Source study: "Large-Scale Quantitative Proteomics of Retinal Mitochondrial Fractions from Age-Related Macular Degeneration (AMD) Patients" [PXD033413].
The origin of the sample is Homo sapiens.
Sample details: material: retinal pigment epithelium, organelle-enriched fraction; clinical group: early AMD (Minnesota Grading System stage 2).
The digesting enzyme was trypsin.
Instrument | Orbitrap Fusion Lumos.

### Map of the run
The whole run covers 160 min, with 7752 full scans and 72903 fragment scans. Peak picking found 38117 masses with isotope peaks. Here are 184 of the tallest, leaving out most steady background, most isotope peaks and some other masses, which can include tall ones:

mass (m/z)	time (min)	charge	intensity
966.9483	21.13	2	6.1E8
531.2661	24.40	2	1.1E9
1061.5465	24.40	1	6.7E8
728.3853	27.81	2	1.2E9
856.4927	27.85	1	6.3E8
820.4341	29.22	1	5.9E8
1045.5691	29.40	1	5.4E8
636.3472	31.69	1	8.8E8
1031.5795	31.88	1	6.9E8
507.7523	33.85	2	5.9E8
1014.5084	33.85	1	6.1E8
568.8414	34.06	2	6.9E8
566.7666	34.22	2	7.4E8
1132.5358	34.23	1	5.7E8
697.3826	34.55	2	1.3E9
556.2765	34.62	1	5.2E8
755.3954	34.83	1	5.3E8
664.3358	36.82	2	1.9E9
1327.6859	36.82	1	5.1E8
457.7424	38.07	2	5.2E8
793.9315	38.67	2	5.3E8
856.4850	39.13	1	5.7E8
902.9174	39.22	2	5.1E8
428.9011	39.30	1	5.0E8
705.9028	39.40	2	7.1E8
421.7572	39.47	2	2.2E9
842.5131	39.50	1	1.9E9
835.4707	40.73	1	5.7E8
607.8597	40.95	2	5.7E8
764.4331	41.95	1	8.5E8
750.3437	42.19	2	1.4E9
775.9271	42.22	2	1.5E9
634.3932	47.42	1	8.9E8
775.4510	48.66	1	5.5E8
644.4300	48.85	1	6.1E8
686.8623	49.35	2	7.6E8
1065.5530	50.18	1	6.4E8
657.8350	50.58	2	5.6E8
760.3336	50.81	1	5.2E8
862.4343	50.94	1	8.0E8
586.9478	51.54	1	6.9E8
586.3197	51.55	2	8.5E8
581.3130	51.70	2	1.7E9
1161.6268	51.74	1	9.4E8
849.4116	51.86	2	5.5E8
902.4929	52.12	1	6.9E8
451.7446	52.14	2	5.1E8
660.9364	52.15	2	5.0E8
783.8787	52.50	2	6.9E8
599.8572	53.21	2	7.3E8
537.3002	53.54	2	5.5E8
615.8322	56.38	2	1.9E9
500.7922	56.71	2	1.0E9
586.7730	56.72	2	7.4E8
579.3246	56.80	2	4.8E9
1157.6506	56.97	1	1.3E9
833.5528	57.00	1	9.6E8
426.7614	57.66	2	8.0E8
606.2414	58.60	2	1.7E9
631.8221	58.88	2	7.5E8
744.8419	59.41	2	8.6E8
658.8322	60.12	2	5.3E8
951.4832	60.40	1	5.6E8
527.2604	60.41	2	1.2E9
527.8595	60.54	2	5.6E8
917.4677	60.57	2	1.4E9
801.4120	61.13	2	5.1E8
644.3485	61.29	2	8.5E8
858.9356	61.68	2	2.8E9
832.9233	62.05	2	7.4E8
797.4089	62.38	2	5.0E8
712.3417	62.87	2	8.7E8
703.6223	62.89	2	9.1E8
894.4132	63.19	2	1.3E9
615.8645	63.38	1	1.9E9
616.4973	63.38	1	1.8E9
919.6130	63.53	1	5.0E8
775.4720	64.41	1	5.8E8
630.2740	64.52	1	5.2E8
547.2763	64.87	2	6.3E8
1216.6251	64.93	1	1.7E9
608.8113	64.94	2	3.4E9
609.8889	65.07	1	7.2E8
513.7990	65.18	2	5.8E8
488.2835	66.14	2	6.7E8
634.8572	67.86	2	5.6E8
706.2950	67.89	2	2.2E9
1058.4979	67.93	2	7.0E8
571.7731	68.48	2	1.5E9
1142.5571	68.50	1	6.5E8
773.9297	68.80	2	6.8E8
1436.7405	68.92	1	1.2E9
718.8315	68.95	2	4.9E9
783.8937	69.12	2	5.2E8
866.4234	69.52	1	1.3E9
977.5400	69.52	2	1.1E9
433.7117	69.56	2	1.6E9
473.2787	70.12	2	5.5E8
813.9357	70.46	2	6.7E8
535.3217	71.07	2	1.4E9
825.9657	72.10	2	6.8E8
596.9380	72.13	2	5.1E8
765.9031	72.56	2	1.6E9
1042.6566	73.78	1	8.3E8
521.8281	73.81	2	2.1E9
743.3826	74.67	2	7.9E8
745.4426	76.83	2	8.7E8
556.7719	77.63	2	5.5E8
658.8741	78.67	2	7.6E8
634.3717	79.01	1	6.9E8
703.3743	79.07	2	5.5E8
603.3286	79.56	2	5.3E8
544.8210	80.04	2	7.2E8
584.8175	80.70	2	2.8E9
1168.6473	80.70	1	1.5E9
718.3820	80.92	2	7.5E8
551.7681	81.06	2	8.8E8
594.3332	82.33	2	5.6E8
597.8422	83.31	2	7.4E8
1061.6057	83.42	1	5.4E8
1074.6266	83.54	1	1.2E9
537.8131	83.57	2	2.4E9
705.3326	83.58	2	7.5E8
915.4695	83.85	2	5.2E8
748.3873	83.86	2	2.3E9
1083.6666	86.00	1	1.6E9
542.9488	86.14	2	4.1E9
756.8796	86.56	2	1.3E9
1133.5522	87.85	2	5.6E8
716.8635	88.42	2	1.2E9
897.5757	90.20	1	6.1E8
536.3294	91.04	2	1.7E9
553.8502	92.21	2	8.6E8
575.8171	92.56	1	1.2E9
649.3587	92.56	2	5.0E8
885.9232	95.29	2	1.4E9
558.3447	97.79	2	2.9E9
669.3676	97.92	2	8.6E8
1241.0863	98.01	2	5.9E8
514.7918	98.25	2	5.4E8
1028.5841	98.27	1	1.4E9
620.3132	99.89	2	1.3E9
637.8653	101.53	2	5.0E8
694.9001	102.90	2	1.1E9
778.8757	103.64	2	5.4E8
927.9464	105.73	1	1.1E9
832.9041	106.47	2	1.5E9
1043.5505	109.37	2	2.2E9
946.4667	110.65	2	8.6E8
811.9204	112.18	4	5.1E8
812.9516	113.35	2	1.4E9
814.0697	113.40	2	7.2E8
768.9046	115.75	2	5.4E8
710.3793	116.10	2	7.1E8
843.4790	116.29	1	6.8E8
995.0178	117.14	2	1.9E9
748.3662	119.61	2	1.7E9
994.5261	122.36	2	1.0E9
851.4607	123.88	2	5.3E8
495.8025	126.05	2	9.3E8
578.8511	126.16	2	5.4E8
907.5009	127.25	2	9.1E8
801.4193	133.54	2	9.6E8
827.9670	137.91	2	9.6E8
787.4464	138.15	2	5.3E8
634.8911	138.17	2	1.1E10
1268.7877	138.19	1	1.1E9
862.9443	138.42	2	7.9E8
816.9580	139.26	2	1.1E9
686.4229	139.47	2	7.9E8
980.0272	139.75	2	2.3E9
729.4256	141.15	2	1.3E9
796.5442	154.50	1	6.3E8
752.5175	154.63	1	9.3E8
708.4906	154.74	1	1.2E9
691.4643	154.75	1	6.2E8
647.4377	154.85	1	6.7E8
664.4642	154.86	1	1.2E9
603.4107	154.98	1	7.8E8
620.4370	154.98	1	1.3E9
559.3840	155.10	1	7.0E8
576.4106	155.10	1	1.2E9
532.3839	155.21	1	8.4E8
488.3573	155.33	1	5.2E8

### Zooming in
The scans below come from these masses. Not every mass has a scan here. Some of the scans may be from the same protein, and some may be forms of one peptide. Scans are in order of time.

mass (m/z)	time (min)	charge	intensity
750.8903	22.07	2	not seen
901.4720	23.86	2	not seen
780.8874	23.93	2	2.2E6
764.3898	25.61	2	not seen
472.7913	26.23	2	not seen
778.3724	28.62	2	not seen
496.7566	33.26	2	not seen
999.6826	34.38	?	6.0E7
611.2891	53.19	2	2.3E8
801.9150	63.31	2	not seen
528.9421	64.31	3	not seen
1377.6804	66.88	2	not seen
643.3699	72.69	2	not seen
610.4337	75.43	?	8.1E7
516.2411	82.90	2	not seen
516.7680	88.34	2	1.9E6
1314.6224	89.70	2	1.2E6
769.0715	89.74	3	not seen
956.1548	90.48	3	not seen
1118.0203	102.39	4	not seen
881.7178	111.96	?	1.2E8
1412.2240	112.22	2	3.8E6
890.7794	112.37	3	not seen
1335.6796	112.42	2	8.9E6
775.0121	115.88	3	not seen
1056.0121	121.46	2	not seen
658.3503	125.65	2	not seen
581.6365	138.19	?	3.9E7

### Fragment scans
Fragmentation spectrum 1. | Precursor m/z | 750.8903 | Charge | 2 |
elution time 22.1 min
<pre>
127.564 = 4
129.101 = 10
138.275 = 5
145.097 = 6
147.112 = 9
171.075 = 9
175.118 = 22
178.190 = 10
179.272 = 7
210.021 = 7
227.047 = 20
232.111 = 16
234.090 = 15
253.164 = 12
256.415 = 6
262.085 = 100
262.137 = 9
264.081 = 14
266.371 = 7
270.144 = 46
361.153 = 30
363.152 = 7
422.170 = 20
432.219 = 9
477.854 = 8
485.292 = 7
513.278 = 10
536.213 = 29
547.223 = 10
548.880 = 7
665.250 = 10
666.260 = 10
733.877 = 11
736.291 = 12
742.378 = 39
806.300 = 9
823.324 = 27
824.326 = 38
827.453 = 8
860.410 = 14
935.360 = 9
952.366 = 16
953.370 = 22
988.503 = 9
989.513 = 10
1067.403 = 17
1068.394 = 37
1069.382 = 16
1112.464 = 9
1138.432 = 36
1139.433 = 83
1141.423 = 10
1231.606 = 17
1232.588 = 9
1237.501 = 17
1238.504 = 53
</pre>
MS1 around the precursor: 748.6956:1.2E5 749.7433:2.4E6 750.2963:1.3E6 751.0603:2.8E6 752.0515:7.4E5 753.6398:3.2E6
Possible identities:
1. IRNEKGEIEQER: good
From: Plasma membrane calcium-transporting ATPase 2 (ATP2B2, Q01814) (or a close relative)
Interpreted peaks: 175.118 y1, 253.164 b2-NH3, 432.219 y3, 513.278 b4, 742.378 p-NH3^2+, 860.410 y7, 988.503 y8, 989.513 y8 iso1, 1231.606 y10
Likely also present: TC(cam)VADESAENC(cam)DK/2 at m/z 749.79, with 147.112 y1, 262.085 b2, 262.137 y2, 361.153 b3, 422.170 y3, 536.213 y4, 736.291 y6, 823.324 y7, 952.366 y8, 1138.432 y10, 1237.501 y11

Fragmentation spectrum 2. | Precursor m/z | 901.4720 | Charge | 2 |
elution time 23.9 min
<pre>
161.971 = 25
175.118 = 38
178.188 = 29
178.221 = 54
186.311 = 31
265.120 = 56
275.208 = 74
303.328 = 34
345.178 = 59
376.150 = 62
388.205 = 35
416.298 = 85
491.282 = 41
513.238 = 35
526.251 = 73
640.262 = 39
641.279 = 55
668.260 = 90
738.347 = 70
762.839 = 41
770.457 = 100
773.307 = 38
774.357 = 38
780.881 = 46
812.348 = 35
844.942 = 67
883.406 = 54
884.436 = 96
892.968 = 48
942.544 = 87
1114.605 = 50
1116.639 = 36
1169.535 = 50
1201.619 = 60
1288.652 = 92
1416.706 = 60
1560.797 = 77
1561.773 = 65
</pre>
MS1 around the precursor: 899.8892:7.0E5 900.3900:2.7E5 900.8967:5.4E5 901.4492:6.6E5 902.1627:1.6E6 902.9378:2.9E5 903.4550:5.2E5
Possible identities:
1. LKGSGASSGDTAPAADKLR: firm
From: Alpha-1,2-mannosyltransferase ALG9 (ALG9, Q9H6U8)
Interpreted peaks: 175.118 y1, 416.298 y3, 770.457 y7, 780.881 y17^2+, 844.942 y18^2+, 892.968 p-NH3^2+, 942.544 y9, 1114.605 y11, 1201.619 y12, 1288.652 y13, 1416.706 y15

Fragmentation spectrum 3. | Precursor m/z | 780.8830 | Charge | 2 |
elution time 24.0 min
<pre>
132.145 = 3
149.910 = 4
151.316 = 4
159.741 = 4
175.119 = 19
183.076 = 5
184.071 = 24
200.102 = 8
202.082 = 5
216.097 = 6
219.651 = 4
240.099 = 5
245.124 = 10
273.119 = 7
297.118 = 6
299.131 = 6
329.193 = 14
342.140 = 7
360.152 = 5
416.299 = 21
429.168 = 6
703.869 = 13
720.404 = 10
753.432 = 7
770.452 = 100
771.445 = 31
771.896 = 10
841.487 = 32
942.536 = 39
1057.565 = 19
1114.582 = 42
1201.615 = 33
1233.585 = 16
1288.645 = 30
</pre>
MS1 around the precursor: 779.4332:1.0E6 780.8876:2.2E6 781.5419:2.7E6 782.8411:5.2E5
Against scan 2, this peptide measures about 241.18 Da lighter. Recurring here: that scan's y1, y3, y7, y9, y11, y12 and y13.
Possible identities:
1. GSGASSGDTAPAADKLR: firm
From: Alpha-1,2-mannosyltransferase ALG9 (ALG9, Q9H6U8)
Interpreted peaks: 175.119 y1, 184.071 b3-H2O, 202.082 b3, 216.097 SGA internal, 245.124 a4, 273.119 b4, 342.140 b5-H2O, 360.152 b5, 416.299 y3, 429.168 b6-H2O, 753.432 y7-NH3, 770.452 y7, 841.487 y8, 942.536 y9, 1057.565 y10, 1114.582 y11, 1201.615 y12, 1288.645 y13

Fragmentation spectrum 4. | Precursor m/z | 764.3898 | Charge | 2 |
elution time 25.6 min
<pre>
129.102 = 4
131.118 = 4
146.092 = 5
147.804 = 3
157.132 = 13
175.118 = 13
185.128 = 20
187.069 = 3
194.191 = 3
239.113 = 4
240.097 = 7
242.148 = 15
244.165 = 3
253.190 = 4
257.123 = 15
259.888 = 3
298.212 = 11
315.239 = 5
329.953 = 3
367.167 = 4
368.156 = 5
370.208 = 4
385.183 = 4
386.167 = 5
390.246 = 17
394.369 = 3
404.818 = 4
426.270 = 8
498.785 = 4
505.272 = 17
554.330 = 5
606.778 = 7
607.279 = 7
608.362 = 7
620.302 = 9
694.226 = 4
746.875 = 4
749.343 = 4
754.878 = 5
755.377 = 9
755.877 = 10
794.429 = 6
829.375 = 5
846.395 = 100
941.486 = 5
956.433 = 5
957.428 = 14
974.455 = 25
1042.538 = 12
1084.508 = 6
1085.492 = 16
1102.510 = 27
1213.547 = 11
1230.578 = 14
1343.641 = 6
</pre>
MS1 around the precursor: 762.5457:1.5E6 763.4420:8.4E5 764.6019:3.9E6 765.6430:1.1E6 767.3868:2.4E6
Possible identities:
1. ALLQQQPEDDSKR: firm
From: Signal recognition particle subunit SRP68 (SRP68, Q9UHB9)
Interpreted peaks: 157.132 a2, 175.118 y1, 185.128 b2, 242.148 LQ internal, 257.123 QQ internal, 298.212 b3, 370.208 LQQ internal, 385.183 QQQ internal, 390.246 y3, 426.270 b4, 505.272 y4, 554.330 b5, 606.778 y10-H2O^2+, 607.279 y10-NH3^2+, 620.302 y5, 749.343 y6, 755.377 p-H2O^2+, 755.877 p-NH3^2+, 829.375 y7-NH3, 846.395 y7, 956.433 y8-H2O, 957.428 y8-NH3, 974.455 y8, 1084.508 y9-H2O, 1085.492 y9-NH3, 1102.510 y9, 1213.547 y10-NH3, 1230.578 y10, 1343.641 y11

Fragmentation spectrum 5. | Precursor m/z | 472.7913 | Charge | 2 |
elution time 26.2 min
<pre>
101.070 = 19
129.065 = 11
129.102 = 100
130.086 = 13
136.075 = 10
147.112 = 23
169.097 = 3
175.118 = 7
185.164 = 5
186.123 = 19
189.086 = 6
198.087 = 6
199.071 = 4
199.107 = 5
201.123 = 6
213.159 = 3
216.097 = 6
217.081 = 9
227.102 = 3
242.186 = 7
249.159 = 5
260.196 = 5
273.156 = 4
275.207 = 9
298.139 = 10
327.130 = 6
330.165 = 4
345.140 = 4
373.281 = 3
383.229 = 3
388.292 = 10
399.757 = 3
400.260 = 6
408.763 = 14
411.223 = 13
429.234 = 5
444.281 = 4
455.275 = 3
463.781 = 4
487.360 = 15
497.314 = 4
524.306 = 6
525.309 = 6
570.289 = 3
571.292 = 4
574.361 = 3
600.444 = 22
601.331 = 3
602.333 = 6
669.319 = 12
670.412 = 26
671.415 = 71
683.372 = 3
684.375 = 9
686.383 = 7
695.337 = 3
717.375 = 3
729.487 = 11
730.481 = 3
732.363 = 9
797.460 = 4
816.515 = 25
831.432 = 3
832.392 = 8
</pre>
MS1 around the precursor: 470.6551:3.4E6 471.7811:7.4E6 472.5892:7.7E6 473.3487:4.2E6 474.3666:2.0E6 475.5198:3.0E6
Possible identities:
1. GASEIVLKK: firm
From: Plasma membrane calcium-transporting ATPase 2 (ATP2B2, Q01814)
Interpreted peaks: 101.070 a2, 129.065 b2, 129.102 y1-H2O, 130.086 y1-NH3, 147.112 y1, 198.087 b3-H2O, 216.097 b3, 275.207 y2, 327.130 b4-H2O, 330.165 SEI internal, 345.140 b4, 388.292 y3, 399.757 y7-H2O^2+, 408.763 y7^2+, 429.234 SEIV internal, 444.281 y8^2+, 463.781 p-H2O^2+, 487.360 y4, 600.444 y5, 729.487 y6, 816.515 y7
Likely also present: SGKPAELLK/2 at m/z 471.78, with 260.196 y2, 273.156 b3, 373.281 y3, 570.289 b6, 670.412 y6, 683.372 b7

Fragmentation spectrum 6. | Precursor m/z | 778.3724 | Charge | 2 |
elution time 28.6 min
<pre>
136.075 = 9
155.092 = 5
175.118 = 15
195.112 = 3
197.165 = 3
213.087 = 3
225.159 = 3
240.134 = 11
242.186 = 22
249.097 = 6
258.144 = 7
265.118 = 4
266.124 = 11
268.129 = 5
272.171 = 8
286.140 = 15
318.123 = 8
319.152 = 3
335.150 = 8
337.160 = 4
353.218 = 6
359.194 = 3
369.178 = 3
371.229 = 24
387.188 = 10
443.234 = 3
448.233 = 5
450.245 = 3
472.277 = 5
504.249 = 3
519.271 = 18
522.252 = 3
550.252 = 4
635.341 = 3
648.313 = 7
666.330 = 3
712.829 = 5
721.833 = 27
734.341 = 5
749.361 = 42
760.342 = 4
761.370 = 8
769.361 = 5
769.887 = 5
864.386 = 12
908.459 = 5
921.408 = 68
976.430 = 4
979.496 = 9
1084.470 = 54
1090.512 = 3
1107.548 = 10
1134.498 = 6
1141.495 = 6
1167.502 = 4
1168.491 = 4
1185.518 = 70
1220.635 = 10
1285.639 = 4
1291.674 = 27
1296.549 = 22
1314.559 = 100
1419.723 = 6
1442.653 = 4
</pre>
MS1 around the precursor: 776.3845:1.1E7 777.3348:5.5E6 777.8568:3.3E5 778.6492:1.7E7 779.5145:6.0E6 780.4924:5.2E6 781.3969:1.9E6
Possible identities:
1. IKETYGDTEAIC(cam)R: firm
From: Plasma membrane calcium-transporting ATPase 2 (ATP2B2, Q01814)
Interpreted peaks: 136.075 imm Y, 175.118 y1, 225.159 b2-NH3, 240.134 KE-H2O internal, 242.186 b2, 258.144 KE internal, 265.118 TY internal, 318.123 y2-NH3, 335.150 y2, 353.218 b3-H2O, 359.194 KET internal, 371.229 b3, 448.233 y3, 472.277 b4, 519.271 y4, 522.252 KETY internal, 635.341 b5, 648.313 y5, 712.829 y12-H2O^2+, 721.833 y12^2+, 749.361 y6, 769.361 p-H2O^2+, 864.386 y7, 921.408 y8, 1084.470 y9, 1090.512 b10-H2O, 1167.502 y10-H2O, 1168.491 y10-NH3, 1185.518 y10, 1296.549 y11-H2O, 1314.559 y11, 1442.653 y12

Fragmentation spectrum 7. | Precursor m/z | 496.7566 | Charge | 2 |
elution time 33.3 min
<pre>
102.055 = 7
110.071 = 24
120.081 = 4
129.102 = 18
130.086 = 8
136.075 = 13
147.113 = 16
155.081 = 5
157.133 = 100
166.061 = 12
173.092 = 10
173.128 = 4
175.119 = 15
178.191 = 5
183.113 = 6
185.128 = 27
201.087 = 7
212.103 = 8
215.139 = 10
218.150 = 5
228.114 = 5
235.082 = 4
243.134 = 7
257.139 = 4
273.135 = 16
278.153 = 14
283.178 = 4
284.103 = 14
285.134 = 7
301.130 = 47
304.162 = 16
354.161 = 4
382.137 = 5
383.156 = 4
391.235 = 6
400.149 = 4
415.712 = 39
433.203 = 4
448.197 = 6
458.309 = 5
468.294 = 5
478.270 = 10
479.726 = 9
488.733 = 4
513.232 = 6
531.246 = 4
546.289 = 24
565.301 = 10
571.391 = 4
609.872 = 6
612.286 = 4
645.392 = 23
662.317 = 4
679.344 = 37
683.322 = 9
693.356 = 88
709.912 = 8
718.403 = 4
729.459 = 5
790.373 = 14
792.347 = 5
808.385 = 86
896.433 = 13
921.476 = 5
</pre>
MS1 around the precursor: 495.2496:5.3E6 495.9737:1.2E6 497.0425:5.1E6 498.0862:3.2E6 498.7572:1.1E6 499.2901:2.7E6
Possible identities:
1. ALENSSLMK: firm
From: Proline dehydrogenase 1, mitochondrial (PRODH, O43272)
Interpreted peaks: 102.055 imm E, 129.102 y1-H2O, 130.086 y1-NH3, 147.113 y1, 157.133 a2, 185.128 b2, 278.153 y2, 391.235 y3, 478.270 y4, 565.301 y5, 662.317 y6-NH3, 679.344 y6, 790.373 y7-H2O, 808.385 y7, 921.476 y8
Likely also present: YHFLEER/2 at m/z 497.24, with 175.119 y1, 301.130 b2, 304.162 y2, 433.203 y3, 448.197 b3, 546.289 y4, 693.356 y5

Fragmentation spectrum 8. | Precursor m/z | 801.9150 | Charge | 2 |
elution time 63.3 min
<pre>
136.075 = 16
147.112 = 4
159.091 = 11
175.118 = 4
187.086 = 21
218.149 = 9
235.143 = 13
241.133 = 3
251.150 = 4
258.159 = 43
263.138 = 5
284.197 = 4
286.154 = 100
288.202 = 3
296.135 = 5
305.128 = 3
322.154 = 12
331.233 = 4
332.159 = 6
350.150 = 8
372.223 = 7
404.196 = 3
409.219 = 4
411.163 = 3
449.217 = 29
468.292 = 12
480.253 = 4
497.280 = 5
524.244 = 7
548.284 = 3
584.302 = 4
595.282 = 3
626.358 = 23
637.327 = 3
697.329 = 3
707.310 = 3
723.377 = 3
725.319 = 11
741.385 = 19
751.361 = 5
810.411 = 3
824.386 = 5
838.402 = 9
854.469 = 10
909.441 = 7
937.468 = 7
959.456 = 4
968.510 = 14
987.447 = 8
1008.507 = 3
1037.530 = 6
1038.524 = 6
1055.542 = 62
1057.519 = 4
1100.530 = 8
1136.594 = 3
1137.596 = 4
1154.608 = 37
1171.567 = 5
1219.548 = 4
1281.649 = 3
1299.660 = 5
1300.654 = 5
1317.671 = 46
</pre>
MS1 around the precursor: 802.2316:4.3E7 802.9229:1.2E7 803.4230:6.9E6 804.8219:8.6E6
Possible identities:
1. VWYVSNIDGTHIAK: firm
From: Glucose-6-phosphate isomerase (GPI, P06744)
Interpreted peaks: 136.075 imm Y, 147.112 y1, 159.091 imm W, 218.149 y2, 235.143 YV-CO internal, 251.150 HI internal, 258.159 a2, 263.138 YV internal, 286.154 b2, 296.135 GTH internal, 322.154 WY-CO internal, 331.233 y3, 350.150 WY internal, 409.219 GTHI internal, 411.163 DGTH internal, 449.217 b3, 468.292 y4, 548.284 b4, 626.358 y6, 723.377 y7-H2O, 741.385 y7, 854.469 y8, 959.456 b8-H2O, 968.510 y9, 1037.530 y10-H2O, 1038.524 y10-NH3, 1055.542 y10, 1136.594 y11-H2O, 1137.596 y11-H2O iso1, 1154.608 y11, 1299.660 y12-H2O, 1300.654 y12-NH3, 1317.671 y12

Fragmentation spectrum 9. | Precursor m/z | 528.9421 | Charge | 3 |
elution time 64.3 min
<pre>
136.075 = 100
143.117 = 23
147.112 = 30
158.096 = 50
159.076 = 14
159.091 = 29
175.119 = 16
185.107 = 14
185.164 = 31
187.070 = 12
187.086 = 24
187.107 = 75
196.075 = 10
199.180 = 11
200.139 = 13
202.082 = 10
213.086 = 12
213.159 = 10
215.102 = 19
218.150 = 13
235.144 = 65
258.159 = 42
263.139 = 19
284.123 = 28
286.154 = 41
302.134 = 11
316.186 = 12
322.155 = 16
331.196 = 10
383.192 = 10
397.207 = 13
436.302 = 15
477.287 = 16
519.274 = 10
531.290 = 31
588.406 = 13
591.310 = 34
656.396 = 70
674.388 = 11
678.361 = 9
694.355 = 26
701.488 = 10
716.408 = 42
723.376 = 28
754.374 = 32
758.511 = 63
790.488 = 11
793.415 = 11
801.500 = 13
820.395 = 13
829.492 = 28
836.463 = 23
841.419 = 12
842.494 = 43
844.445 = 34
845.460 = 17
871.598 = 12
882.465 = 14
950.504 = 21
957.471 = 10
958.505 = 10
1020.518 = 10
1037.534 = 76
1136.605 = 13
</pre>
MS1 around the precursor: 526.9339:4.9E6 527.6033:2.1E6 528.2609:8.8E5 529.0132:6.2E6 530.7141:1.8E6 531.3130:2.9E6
Relative to scan 8, the neutral mass is about 18.01 Da lighter. The peaks in common include that scan's b2, y1 and y2. Shifted by that mass: scan 8's y7 to 723.376, y8 to 836.463, y9 to 950.504, y10 to 1037.534, y11 to 1136.605.
Possible identities:
1. VWYVSNID(-h2o)GTHIAK: tentative
2. VWYVSNIDGT(-h2o)HIAK: speculative
The peaks do not settle the modification site.
From: Glucose-6-phosphate isomerase (GPI, P06744)
Interpreted peaks, assuming the first: 136.075 imm Y, 147.112 y1, 159.091 imm W, 200.139 y2-H2O, 218.150 y2, 258.159 a2, 286.154 b2, 519.274 y10^2+, 723.376 y7, 836.463 y8, 844.445 b7-H2O, 950.504 y9, 1020.518 y10-NH3, 1037.534 y10, 1136.605 y11

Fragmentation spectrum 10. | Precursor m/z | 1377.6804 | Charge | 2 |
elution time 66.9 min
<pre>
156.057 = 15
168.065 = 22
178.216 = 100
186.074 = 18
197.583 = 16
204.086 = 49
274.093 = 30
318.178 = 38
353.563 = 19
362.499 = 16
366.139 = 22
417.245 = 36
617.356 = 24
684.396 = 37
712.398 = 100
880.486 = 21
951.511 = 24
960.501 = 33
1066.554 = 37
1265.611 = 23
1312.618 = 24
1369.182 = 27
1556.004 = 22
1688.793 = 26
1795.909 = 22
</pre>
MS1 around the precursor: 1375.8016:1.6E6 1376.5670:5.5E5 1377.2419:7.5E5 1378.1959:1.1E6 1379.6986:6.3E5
Possible identities:
1. KGDGLQLPAADGAAASNAADSANASLVNGK: good
From: Plasma membrane calcium-transporting ATPase 2 (ATP2B2, Q01814)
Interpreted peaks: 318.178 y3, 417.245 y4, 617.356 y6, 712.398 b7, 880.486 b9, 951.511 b10, 960.501 y10, 1066.554 b11, 1369.182 p-NH3^2+, 1688.793 y19

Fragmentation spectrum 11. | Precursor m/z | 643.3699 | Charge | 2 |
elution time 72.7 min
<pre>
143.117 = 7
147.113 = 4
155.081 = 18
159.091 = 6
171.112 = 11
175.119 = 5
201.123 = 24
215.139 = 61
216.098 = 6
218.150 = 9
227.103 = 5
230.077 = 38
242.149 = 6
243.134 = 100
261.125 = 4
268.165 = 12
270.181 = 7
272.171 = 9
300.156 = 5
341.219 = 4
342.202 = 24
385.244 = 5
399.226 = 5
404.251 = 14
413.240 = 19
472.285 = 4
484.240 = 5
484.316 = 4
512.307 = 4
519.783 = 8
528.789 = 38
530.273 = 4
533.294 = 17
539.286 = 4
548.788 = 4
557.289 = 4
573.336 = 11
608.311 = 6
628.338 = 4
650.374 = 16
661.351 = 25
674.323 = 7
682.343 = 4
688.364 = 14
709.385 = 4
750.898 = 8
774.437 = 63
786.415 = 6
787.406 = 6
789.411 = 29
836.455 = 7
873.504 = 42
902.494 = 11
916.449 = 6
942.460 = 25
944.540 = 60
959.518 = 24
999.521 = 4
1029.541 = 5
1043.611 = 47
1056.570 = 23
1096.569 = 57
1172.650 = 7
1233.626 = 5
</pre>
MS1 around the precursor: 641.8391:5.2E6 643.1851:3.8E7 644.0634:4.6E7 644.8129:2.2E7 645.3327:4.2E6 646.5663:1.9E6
Possible identities:
1. LEVAVLQESVAK: firm
From: Proline dehydrogenase 1, mitochondrial (PRODH, O43272)
Interpreted peaks: 143.117 VA-CO internal, 147.113 y1, 171.112 VA internal, 201.123 y2-NH3, 215.139 a2, 218.150 y2, 242.149 LQ internal, 243.134 b2, 270.181 VAV internal, 300.156 EVA internal, 341.219 VLQ internal, 342.202 b3, 385.244 a4, 399.226 EVAV internal, 404.251 y4, 413.240 b4, 484.316 a5, 512.307 b5, 533.294 y5, 661.351 y6, 774.437 y7, 873.504 y8, 944.540 y9, 1043.611 y10, 1172.650 y11
Likely also present: DIPGLTDTTVPR/2 at m/z 642.84, with 175.119 y1, 272.171 y2, 472.285 y4, 573.336 y5, 688.364 y6, 789.411 y7, 902.494 y8, 959.518 y9, 1056.570 y10

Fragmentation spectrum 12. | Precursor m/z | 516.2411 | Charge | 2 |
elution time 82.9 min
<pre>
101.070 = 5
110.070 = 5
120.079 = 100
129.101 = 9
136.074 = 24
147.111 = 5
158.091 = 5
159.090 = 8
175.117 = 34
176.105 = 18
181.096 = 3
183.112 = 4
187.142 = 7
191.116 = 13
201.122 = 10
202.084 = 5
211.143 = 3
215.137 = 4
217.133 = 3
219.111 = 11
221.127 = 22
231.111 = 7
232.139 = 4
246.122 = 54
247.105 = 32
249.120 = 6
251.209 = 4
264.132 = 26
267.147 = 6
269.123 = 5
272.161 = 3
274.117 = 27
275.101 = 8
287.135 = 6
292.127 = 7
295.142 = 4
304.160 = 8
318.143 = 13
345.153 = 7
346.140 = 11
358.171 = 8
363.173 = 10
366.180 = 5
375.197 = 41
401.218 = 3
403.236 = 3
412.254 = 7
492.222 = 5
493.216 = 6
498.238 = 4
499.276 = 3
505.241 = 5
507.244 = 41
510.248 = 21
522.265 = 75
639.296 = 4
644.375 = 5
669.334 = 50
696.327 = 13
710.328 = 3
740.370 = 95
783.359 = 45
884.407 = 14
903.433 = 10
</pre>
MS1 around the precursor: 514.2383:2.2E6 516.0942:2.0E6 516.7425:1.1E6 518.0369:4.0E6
Possible identities:
1. FTSWFMGR: firm
From: B9 domain-containing protein 1 (B9D1, Q9UPM9)
Interpreted peaks: 120.079 imm F, 158.091 y1-NH3, 159.090 imm W, 175.117 y1, 221.127 a2, 231.111 b2-H2O, 232.139 y2, 249.120 b2, 318.143 b3-H2O, 493.216 y4-NH3, 510.248 y4, 696.327 y5, 783.359 y6, 884.407 y7

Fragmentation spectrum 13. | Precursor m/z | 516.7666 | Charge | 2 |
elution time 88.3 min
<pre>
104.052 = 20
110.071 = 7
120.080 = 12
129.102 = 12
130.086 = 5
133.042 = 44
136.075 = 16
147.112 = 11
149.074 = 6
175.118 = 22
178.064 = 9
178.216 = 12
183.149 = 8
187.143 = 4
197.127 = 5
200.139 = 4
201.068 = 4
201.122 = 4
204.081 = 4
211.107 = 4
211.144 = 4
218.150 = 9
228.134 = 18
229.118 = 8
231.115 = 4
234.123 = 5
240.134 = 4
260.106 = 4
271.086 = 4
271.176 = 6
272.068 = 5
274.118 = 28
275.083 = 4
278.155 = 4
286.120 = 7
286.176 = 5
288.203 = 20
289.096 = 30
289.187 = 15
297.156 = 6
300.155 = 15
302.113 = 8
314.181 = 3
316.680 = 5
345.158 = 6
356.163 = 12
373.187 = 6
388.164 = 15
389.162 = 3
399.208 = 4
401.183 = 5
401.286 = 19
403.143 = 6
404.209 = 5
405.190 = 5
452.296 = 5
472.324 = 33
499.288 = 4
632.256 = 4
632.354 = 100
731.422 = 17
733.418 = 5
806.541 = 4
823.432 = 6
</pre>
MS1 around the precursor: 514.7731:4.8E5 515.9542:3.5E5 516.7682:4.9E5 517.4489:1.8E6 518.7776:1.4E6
Possible identities:
1. D(-h2o)GFVC(cam)ALLR: good
From: Protein THEM6 (THEM6, Q8WUY1)
Interpreted peaks: 120.080 imm F, 133.042 imm C(cam), 175.118 y1, 271.176 y2-NH3, 274.118 a3, 288.203 y2, 302.113 b3, 316.680 y5^2+, 345.158 C(cam)AL internal, 373.187 a4, 401.183 b4, 401.286 y3, 472.324 y4, 632.354 y5, 731.422 y6

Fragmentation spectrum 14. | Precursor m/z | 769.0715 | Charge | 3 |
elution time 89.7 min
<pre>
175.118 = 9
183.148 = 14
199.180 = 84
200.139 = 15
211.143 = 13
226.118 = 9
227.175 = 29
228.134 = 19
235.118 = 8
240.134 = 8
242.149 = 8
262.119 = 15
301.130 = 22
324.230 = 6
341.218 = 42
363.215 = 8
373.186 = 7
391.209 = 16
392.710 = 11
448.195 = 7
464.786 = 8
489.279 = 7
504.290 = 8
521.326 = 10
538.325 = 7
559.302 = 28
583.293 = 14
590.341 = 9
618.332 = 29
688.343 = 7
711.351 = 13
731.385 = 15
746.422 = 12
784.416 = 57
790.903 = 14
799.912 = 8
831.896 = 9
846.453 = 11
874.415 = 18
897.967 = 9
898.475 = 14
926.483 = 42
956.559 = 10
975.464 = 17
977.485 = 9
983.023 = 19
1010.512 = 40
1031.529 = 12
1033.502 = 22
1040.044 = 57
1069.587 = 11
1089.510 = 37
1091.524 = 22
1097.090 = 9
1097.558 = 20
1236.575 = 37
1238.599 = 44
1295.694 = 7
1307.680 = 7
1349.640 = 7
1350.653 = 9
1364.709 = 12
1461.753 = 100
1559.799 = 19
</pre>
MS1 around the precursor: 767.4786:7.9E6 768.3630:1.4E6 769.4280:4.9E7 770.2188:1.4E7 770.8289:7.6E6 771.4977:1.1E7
Possible identities:
1. KFNVEKPLIFNTYQC(cam)YLK: firm
From: Proline dehydrogenase 1, mitochondrial (PRODH, O43272)
Interpreted peaks: 373.186 b3-NH3, 489.279 b4, 583.293 y4, 618.332 b5, 711.351 y5, 746.422 b6, 874.415 y6, 956.559 b8, 975.464 y7, 1089.510 y8, 1236.575 y9, 1559.799 y12
Likely also present: IINLGPVHPGPLSPEPQPMGVR/3 at m/z 769.09, with 175.118 y1, 227.175 b2, 341.218 b3, 559.302 y5, 784.416 y7, 1010.512 y9, 1307.680 y12, 1364.709 y13, 1461.753 y14

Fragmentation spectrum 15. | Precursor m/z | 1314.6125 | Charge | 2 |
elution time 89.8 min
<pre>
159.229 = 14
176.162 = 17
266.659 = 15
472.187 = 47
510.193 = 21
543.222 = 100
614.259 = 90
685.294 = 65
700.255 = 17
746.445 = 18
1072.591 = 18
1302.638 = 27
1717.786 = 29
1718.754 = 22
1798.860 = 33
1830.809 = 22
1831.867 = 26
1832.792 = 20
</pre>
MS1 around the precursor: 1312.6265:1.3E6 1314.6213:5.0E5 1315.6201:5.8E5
Possible identities:
1. C(cam)SLQ(-nh3)AAAILDANDAHQTETSSSQVK: tentative
From: Signal recognition particle subunit SRP68 (SRP68, Q9UHB9), if the peptide is right
Interpreted peaks: 472.187 b4, 543.222 b5, 614.259 b6, 685.294 b7, 1302.638 y12, 1717.786 y16

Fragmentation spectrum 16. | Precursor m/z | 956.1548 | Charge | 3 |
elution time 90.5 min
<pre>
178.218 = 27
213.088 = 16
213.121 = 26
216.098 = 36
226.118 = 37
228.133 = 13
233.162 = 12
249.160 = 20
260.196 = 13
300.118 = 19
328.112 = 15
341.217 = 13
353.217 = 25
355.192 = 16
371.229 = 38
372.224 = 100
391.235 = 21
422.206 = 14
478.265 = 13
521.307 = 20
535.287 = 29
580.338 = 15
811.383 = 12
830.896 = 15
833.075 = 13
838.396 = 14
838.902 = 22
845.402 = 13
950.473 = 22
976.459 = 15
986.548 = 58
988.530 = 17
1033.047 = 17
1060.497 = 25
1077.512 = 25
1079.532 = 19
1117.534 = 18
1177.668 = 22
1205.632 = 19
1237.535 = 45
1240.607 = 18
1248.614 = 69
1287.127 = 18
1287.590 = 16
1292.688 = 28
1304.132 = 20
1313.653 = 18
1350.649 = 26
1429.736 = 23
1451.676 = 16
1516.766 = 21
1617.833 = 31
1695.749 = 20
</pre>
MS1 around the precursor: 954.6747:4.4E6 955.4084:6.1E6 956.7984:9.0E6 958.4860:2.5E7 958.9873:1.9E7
Possible identities:
1. KIEPELD(-h2o)GSAQVTSHDASTNGLINFIK: speculative
2. KIEPELDGS(-h2o)AQVTSHDASTNGLINFIK: speculative
The peaks do not settle the modification site.
From: Glucose-6-phosphate isomerase (GPI, P06744), if the peptide is right
Interpreted peaks, assuming the first: 216.098 GSA internal, 260.196 y2, 341.217 LIN internal, 353.217 b3-H2O, 371.229 b3, 521.307 y4, 845.402 b16^2+, 950.473 p-NH3^3+, 1060.497 b21^2+, 1177.668 y11, 1248.614 y24^2+, 1292.688 y12, 1304.132 b25^2+, 1429.736 y13, 1516.766 y14, 1617.833 y15

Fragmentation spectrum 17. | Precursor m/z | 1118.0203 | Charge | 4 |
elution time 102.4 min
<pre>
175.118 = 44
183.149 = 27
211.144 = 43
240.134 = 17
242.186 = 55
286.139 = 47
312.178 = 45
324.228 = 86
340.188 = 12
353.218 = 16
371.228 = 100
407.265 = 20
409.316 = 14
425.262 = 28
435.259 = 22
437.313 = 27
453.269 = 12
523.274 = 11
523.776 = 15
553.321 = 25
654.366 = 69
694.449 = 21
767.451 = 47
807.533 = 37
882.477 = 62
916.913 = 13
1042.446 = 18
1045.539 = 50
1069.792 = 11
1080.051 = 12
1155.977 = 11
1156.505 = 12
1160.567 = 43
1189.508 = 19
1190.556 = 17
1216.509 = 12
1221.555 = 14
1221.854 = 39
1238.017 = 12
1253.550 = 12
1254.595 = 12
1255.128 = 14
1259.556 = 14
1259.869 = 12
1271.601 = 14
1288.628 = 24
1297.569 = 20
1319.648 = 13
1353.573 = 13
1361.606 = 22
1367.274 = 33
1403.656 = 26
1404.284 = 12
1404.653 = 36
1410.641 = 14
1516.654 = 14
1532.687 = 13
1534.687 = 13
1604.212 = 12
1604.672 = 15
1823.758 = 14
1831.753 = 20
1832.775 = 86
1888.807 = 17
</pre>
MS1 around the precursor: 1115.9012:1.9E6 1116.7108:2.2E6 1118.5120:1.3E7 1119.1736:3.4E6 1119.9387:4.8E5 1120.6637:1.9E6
Possible identities:
1. IKEPLLLPEDDTRDNVFYYGEEGGGEEDQDYDITQLHR: firm
From: Cadherin-3 (CDH3, P22223)
Interpreted peaks: 175.118 y1, 183.149 PL-CO internal, 211.144 PL internal, 242.186 b2, 312.178 y2, 324.228 PLL internal, 340.188 EPL internal, 353.218 b3-H2O, 371.228 b3, 425.262 y3, 437.313 PLLL internal, 453.269 EPLL internal, 523.274 y8^2+, 553.321 y4, 654.366 y5, 694.449 b6, 767.451 y6, 807.533 b7, 882.477 y7, 916.913 y16^2+, 1045.539 y8, 1080.051 b18^2+, 1155.977 y20^2+, 1160.567 y9, 1271.601 y10-NH3, 1288.628 y10, 1403.656 y11, 1404.653 y11 iso1, 1532.687 y12

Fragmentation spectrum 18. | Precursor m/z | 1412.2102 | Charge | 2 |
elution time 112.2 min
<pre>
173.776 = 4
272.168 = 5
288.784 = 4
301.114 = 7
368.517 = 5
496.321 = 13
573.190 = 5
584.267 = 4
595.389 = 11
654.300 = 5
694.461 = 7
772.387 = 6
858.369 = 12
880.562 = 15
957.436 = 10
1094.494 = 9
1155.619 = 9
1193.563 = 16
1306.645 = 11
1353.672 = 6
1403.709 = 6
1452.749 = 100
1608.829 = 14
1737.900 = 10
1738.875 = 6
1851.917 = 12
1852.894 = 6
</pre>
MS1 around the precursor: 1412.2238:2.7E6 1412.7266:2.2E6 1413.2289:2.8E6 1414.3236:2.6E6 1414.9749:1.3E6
Possible identities:
1. GQDSTLGLSLNEGVPAEC(cam)DSVVVHVLK: good
From: Fatty-acid amide hydrolase 1 (FAAH, O00519)
Interpreted peaks: 301.114 b3, 496.321 y4, 584.267 b6-H2O, 595.389 y5, 694.461 y6, 772.387 b8, 880.562 y8, 1155.619 y10, 1353.672 b14-H2O, 1403.709 p-NH3^2+, 1452.749 y13, 1608.829 y15, 1737.900 y16, 1851.917 y17

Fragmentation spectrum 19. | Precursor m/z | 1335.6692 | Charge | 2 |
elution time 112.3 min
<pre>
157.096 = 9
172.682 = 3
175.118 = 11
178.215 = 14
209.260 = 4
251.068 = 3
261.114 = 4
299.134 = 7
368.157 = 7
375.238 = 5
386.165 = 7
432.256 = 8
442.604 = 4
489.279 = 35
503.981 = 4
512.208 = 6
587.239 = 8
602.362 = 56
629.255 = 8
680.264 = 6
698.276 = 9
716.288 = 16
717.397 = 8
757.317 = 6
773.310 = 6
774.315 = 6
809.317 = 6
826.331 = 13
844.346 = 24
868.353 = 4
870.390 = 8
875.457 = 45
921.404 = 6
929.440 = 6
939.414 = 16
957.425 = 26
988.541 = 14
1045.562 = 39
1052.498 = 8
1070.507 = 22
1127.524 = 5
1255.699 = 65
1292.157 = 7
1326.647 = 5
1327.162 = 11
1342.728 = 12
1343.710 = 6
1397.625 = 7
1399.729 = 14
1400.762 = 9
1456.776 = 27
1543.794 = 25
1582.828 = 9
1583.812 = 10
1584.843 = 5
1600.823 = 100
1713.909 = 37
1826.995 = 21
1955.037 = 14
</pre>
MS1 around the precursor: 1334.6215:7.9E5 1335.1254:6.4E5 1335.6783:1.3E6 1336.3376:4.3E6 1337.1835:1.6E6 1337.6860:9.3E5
Possible identities:
1. SPGGSSGGEGALIGSGGSPLGLGTDIGGSIR: firm
From: Fatty-acid amide hydrolase 1 (FAAH, O00519)
Interpreted peaks: 157.096 a2, 175.118 y1, 299.134 b4, 368.157 b5-H2O, 375.238 y3, 386.165 b5, 432.256 y4, 489.279 y5, 512.208 b7-H2O, 587.239 b8, 602.362 y6, 698.276 b9-H2O, 716.288 b9, 717.397 y7, 773.310 b10, 826.331 b11-H2O, 844.346 b11, 875.457 y9, 939.414 b12-H2O, 957.425 b12, 988.541 y10, 1045.562 y11, 1052.498 b13-H2O, 1070.507 b13, 1127.524 b14, 1255.699 y13, 1292.157 y30^2+, 1326.647 p-H2O^2+, 1327.162 p-NH3^2+, 1342.728 y14, 1397.625 b18-H2O, 1399.729 y15, 1456.776 y16, 1543.794 y17, 1582.828 y18-H2O, 1583.812 y18-NH3, 1600.823 y18, 1713.909 y19, 1826.995 y20, 1955.037 y22

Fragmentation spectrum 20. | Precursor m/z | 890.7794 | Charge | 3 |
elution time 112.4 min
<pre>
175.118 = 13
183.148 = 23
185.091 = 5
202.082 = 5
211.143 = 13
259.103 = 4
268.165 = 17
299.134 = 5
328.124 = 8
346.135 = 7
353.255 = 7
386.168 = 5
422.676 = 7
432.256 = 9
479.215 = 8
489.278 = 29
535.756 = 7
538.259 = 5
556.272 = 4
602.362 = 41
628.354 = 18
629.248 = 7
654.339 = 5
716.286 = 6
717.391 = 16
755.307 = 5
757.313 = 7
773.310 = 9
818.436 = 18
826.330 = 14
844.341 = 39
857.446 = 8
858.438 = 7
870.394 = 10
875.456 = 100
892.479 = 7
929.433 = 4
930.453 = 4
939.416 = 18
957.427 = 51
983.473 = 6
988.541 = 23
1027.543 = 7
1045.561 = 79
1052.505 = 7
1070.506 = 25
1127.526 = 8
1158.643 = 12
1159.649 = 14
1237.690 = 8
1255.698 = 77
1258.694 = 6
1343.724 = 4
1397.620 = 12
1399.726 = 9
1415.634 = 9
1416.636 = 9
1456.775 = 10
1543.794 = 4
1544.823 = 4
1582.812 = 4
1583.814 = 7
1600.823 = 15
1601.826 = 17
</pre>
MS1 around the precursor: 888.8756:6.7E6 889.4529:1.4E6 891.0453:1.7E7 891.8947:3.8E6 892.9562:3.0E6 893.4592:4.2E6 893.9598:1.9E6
Same neutral mass as scan 19, at another charge and at about the same time. Recurring here: scan 19's y7, y9, y10, y11, y13, y16, y17 and y18.
Possible identities:
1. SPGGSSGGEGALIGSGGSPLGLGTDIGGSIR: firm
From: Fatty-acid amide hydrolase 1 (FAAH, O00519)
Interpreted peaks: 175.118 y1, 183.148 PL-CO internal, 185.091 b2, 202.082 GGS internal, 211.143 PL internal, 259.103 GSGG internal, 268.165 PLG internal, 299.134 b4, 386.168 b5, 432.256 y4, 489.278 y5, 602.362 y6, 628.354 y13^2+, 716.286 b9, 717.391 y7, 773.310 b10, 818.436 y8, 826.330 b11-H2O, 844.341 b11, 858.438 y9-NH3, 875.456 y9, 929.433 a12, 939.416 b12-H2O, 957.427 b12, 988.541 y10, 1027.543 y11-H2O, 1045.561 y11, 1052.505 b13-H2O, 1070.506 b13, 1127.526 b14, 1158.643 y12, 1159.649 y12 iso1, 1237.690 y13-H2O, 1255.698 y13, 1397.620 b18-H2O, 1415.634 b18, 1416.636 b18 iso1, 1456.775 y16, 1543.794 y17, 1582.812 y18-H2O, 1583.814 y18-NH3, 1600.823 y18, 1601.826 y18 iso1

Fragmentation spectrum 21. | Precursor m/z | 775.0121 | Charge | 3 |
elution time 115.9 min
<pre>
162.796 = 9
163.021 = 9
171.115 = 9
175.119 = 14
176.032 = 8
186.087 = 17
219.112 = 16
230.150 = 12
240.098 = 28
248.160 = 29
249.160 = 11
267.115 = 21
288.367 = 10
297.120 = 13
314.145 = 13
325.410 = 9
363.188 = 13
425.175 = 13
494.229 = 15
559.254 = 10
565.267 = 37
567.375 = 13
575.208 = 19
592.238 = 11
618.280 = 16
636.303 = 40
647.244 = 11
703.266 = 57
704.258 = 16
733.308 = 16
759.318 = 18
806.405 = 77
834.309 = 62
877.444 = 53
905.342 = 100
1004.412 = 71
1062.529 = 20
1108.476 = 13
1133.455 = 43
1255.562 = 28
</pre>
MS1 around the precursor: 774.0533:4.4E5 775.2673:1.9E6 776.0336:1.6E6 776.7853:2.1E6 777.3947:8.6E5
Possible identities:
1. C(pyrocam)FFHQMAVEQGQAGLAAMDTK: fair
From: Proline dehydrogenase 1, mitochondrial (PRODH, O43272), if the peptide is right
Interpreted peaks: 186.087 QG internal, 230.150 y2-H2O, 248.160 y2, 314.145 QGQ internal, 363.188 y3, 494.229 y4, 565.267 y5, 575.208 b4, 636.303 y6, 703.266 b5, 759.318 b13^2+, 806.405 y8, 834.309 b6, 877.444 y9, 905.342 b7, 1004.412 b8, 1062.529 y11, 1133.455 b9

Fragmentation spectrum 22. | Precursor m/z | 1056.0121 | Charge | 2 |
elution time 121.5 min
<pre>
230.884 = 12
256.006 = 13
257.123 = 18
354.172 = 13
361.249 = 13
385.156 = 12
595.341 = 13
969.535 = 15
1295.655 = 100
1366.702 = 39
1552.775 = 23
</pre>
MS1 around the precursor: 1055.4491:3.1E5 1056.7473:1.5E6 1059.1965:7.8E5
Possible identities:
1. GAAGQSSWAPAGQEFASFLTK: good
From: P protein (OCA2, Q04671)
Interpreted peaks: 257.123 b4, 595.341 y5, 1295.655 y12, 1366.702 y13, 1552.775 y14

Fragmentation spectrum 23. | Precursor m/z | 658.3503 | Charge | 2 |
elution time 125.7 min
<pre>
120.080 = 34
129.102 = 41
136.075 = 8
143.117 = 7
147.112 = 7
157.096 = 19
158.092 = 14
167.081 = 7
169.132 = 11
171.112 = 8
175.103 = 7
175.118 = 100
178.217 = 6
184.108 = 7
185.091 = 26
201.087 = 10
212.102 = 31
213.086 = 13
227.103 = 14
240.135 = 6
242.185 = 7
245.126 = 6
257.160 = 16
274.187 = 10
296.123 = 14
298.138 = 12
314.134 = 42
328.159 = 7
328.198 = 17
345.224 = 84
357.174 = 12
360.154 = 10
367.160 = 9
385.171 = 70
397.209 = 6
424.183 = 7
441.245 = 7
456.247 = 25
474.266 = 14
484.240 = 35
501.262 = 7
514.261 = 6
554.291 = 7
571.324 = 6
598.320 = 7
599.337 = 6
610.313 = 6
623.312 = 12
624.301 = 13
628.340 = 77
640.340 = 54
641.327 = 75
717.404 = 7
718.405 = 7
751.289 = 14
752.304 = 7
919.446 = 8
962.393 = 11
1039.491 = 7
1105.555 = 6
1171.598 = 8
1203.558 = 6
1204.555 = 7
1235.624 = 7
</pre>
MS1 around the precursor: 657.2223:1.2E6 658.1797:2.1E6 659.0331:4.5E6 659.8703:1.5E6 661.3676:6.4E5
Possible identities:
1. ISPASREETAVR: tentative
From: P protein (OCA2, Q04671), if the peptide is right
Interpreted peaks: 158.092 y1-NH3, 175.118 y1, 257.160 y2-NH3, 274.187 y2, 328.198 y3-NH3, 345.224 y3, 456.247 b5, 501.262 y9-NH3^2+

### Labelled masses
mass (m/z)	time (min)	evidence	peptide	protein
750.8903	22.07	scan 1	IRNEKGEIEQER	ATP2B2 (or a close relative)
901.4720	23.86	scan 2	LKGSGASSGDTAPAADKLR	ALG9
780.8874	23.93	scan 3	GSGASSGDTAPAADKLR	ALG9
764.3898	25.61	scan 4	ALLQQQPEDDSKR	SRP68
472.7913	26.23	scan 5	GASEIVLKK	ATP2B2
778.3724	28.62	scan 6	IKETYGDTEAIC(cam)R	ATP2B2
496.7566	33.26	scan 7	ALENSSLMK	PRODH
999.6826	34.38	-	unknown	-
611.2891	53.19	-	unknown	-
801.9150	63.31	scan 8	VWYVSNIDGTHIAK	GPI
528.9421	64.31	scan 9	VWYVSNID(-h2o)GTHIAK (site uncertain)	GPI
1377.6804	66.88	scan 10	KGDGLQLPAADGAAASNAADSANASLVNGK	ATP2B2
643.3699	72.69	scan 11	LEVAVLQESVAK	PRODH
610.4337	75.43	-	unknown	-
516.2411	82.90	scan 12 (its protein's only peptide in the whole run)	FTSWFMGR	B9D1 (rests on one peptide)
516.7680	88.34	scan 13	D(-h2o)GFVC(cam)ALLR	THEM6
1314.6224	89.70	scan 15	C(cam)SLQ(-nh3)AAAILDANDAHQTETSSSQVK (only a guess)	SRP68, if the peptide is right
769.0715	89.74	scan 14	KFNVEKPLIFNTYQC(cam)YLK	PRODH
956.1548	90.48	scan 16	KIEPELD(-h2o)GSAQVTSHDASTNGLINFIK (only a guess)	GPI, if the peptide is right
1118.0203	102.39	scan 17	IKEPLLLPEDDTRDNVFYYGEEGGGEEDQDYDITQLHR	CDH3
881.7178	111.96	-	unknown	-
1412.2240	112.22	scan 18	GQDSTLGLSLNEGVPAEC(cam)DSVVVHVLK	FAAH
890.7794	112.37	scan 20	SPGGSSGGEGALIGSGGSPLGLGTDIGGSIR	FAAH
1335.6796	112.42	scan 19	SPGGSSGGEGALIGSGGSPLGLGTDIGGSIR	FAAH
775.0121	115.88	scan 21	C(pyrocam)FFHQMAVEQGQAGLAAMDTK (uncertain)	PRODH, if the peptide is right
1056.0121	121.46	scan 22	GAAGQSSWAPAGQEFASFLTK	OCA2
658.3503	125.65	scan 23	ISPASREETAVR (uncertain)	OCA2, if the peptide is right
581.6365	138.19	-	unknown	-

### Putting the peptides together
- Scans 1, 5, 6 and 10: 4 peptides of Plasma membrane calcium-transporting ATPase 2 (ATP2B2, Q01814). These scans cover residues 46-58, 306-335, 626-634 and 766-777 of its 1243 residues. 1 of the peptides could also come from a close relative.
- Scans 2 and 3: 2 peptides of Alpha-1,2-mannosyltransferase ALG9 (ALG9, Q9H6U8). These scans cover residues 10-28 of its 611 residues.
- Scans 7, 11 and 14: 3 peptides of Proline dehydrogenase 1, mitochondrial (PRODH, O43272). These scans cover residues 277-288, 400-417 and 565-573 of its 600 residues. Scan 21 may belong here too.
- Scans 18, 19 and 20: 2 peptides of Fatty-acid amide hydrolase 1 (FAAH, O00519). These scans cover residues 149-175 and 213-243 of its 579 residues.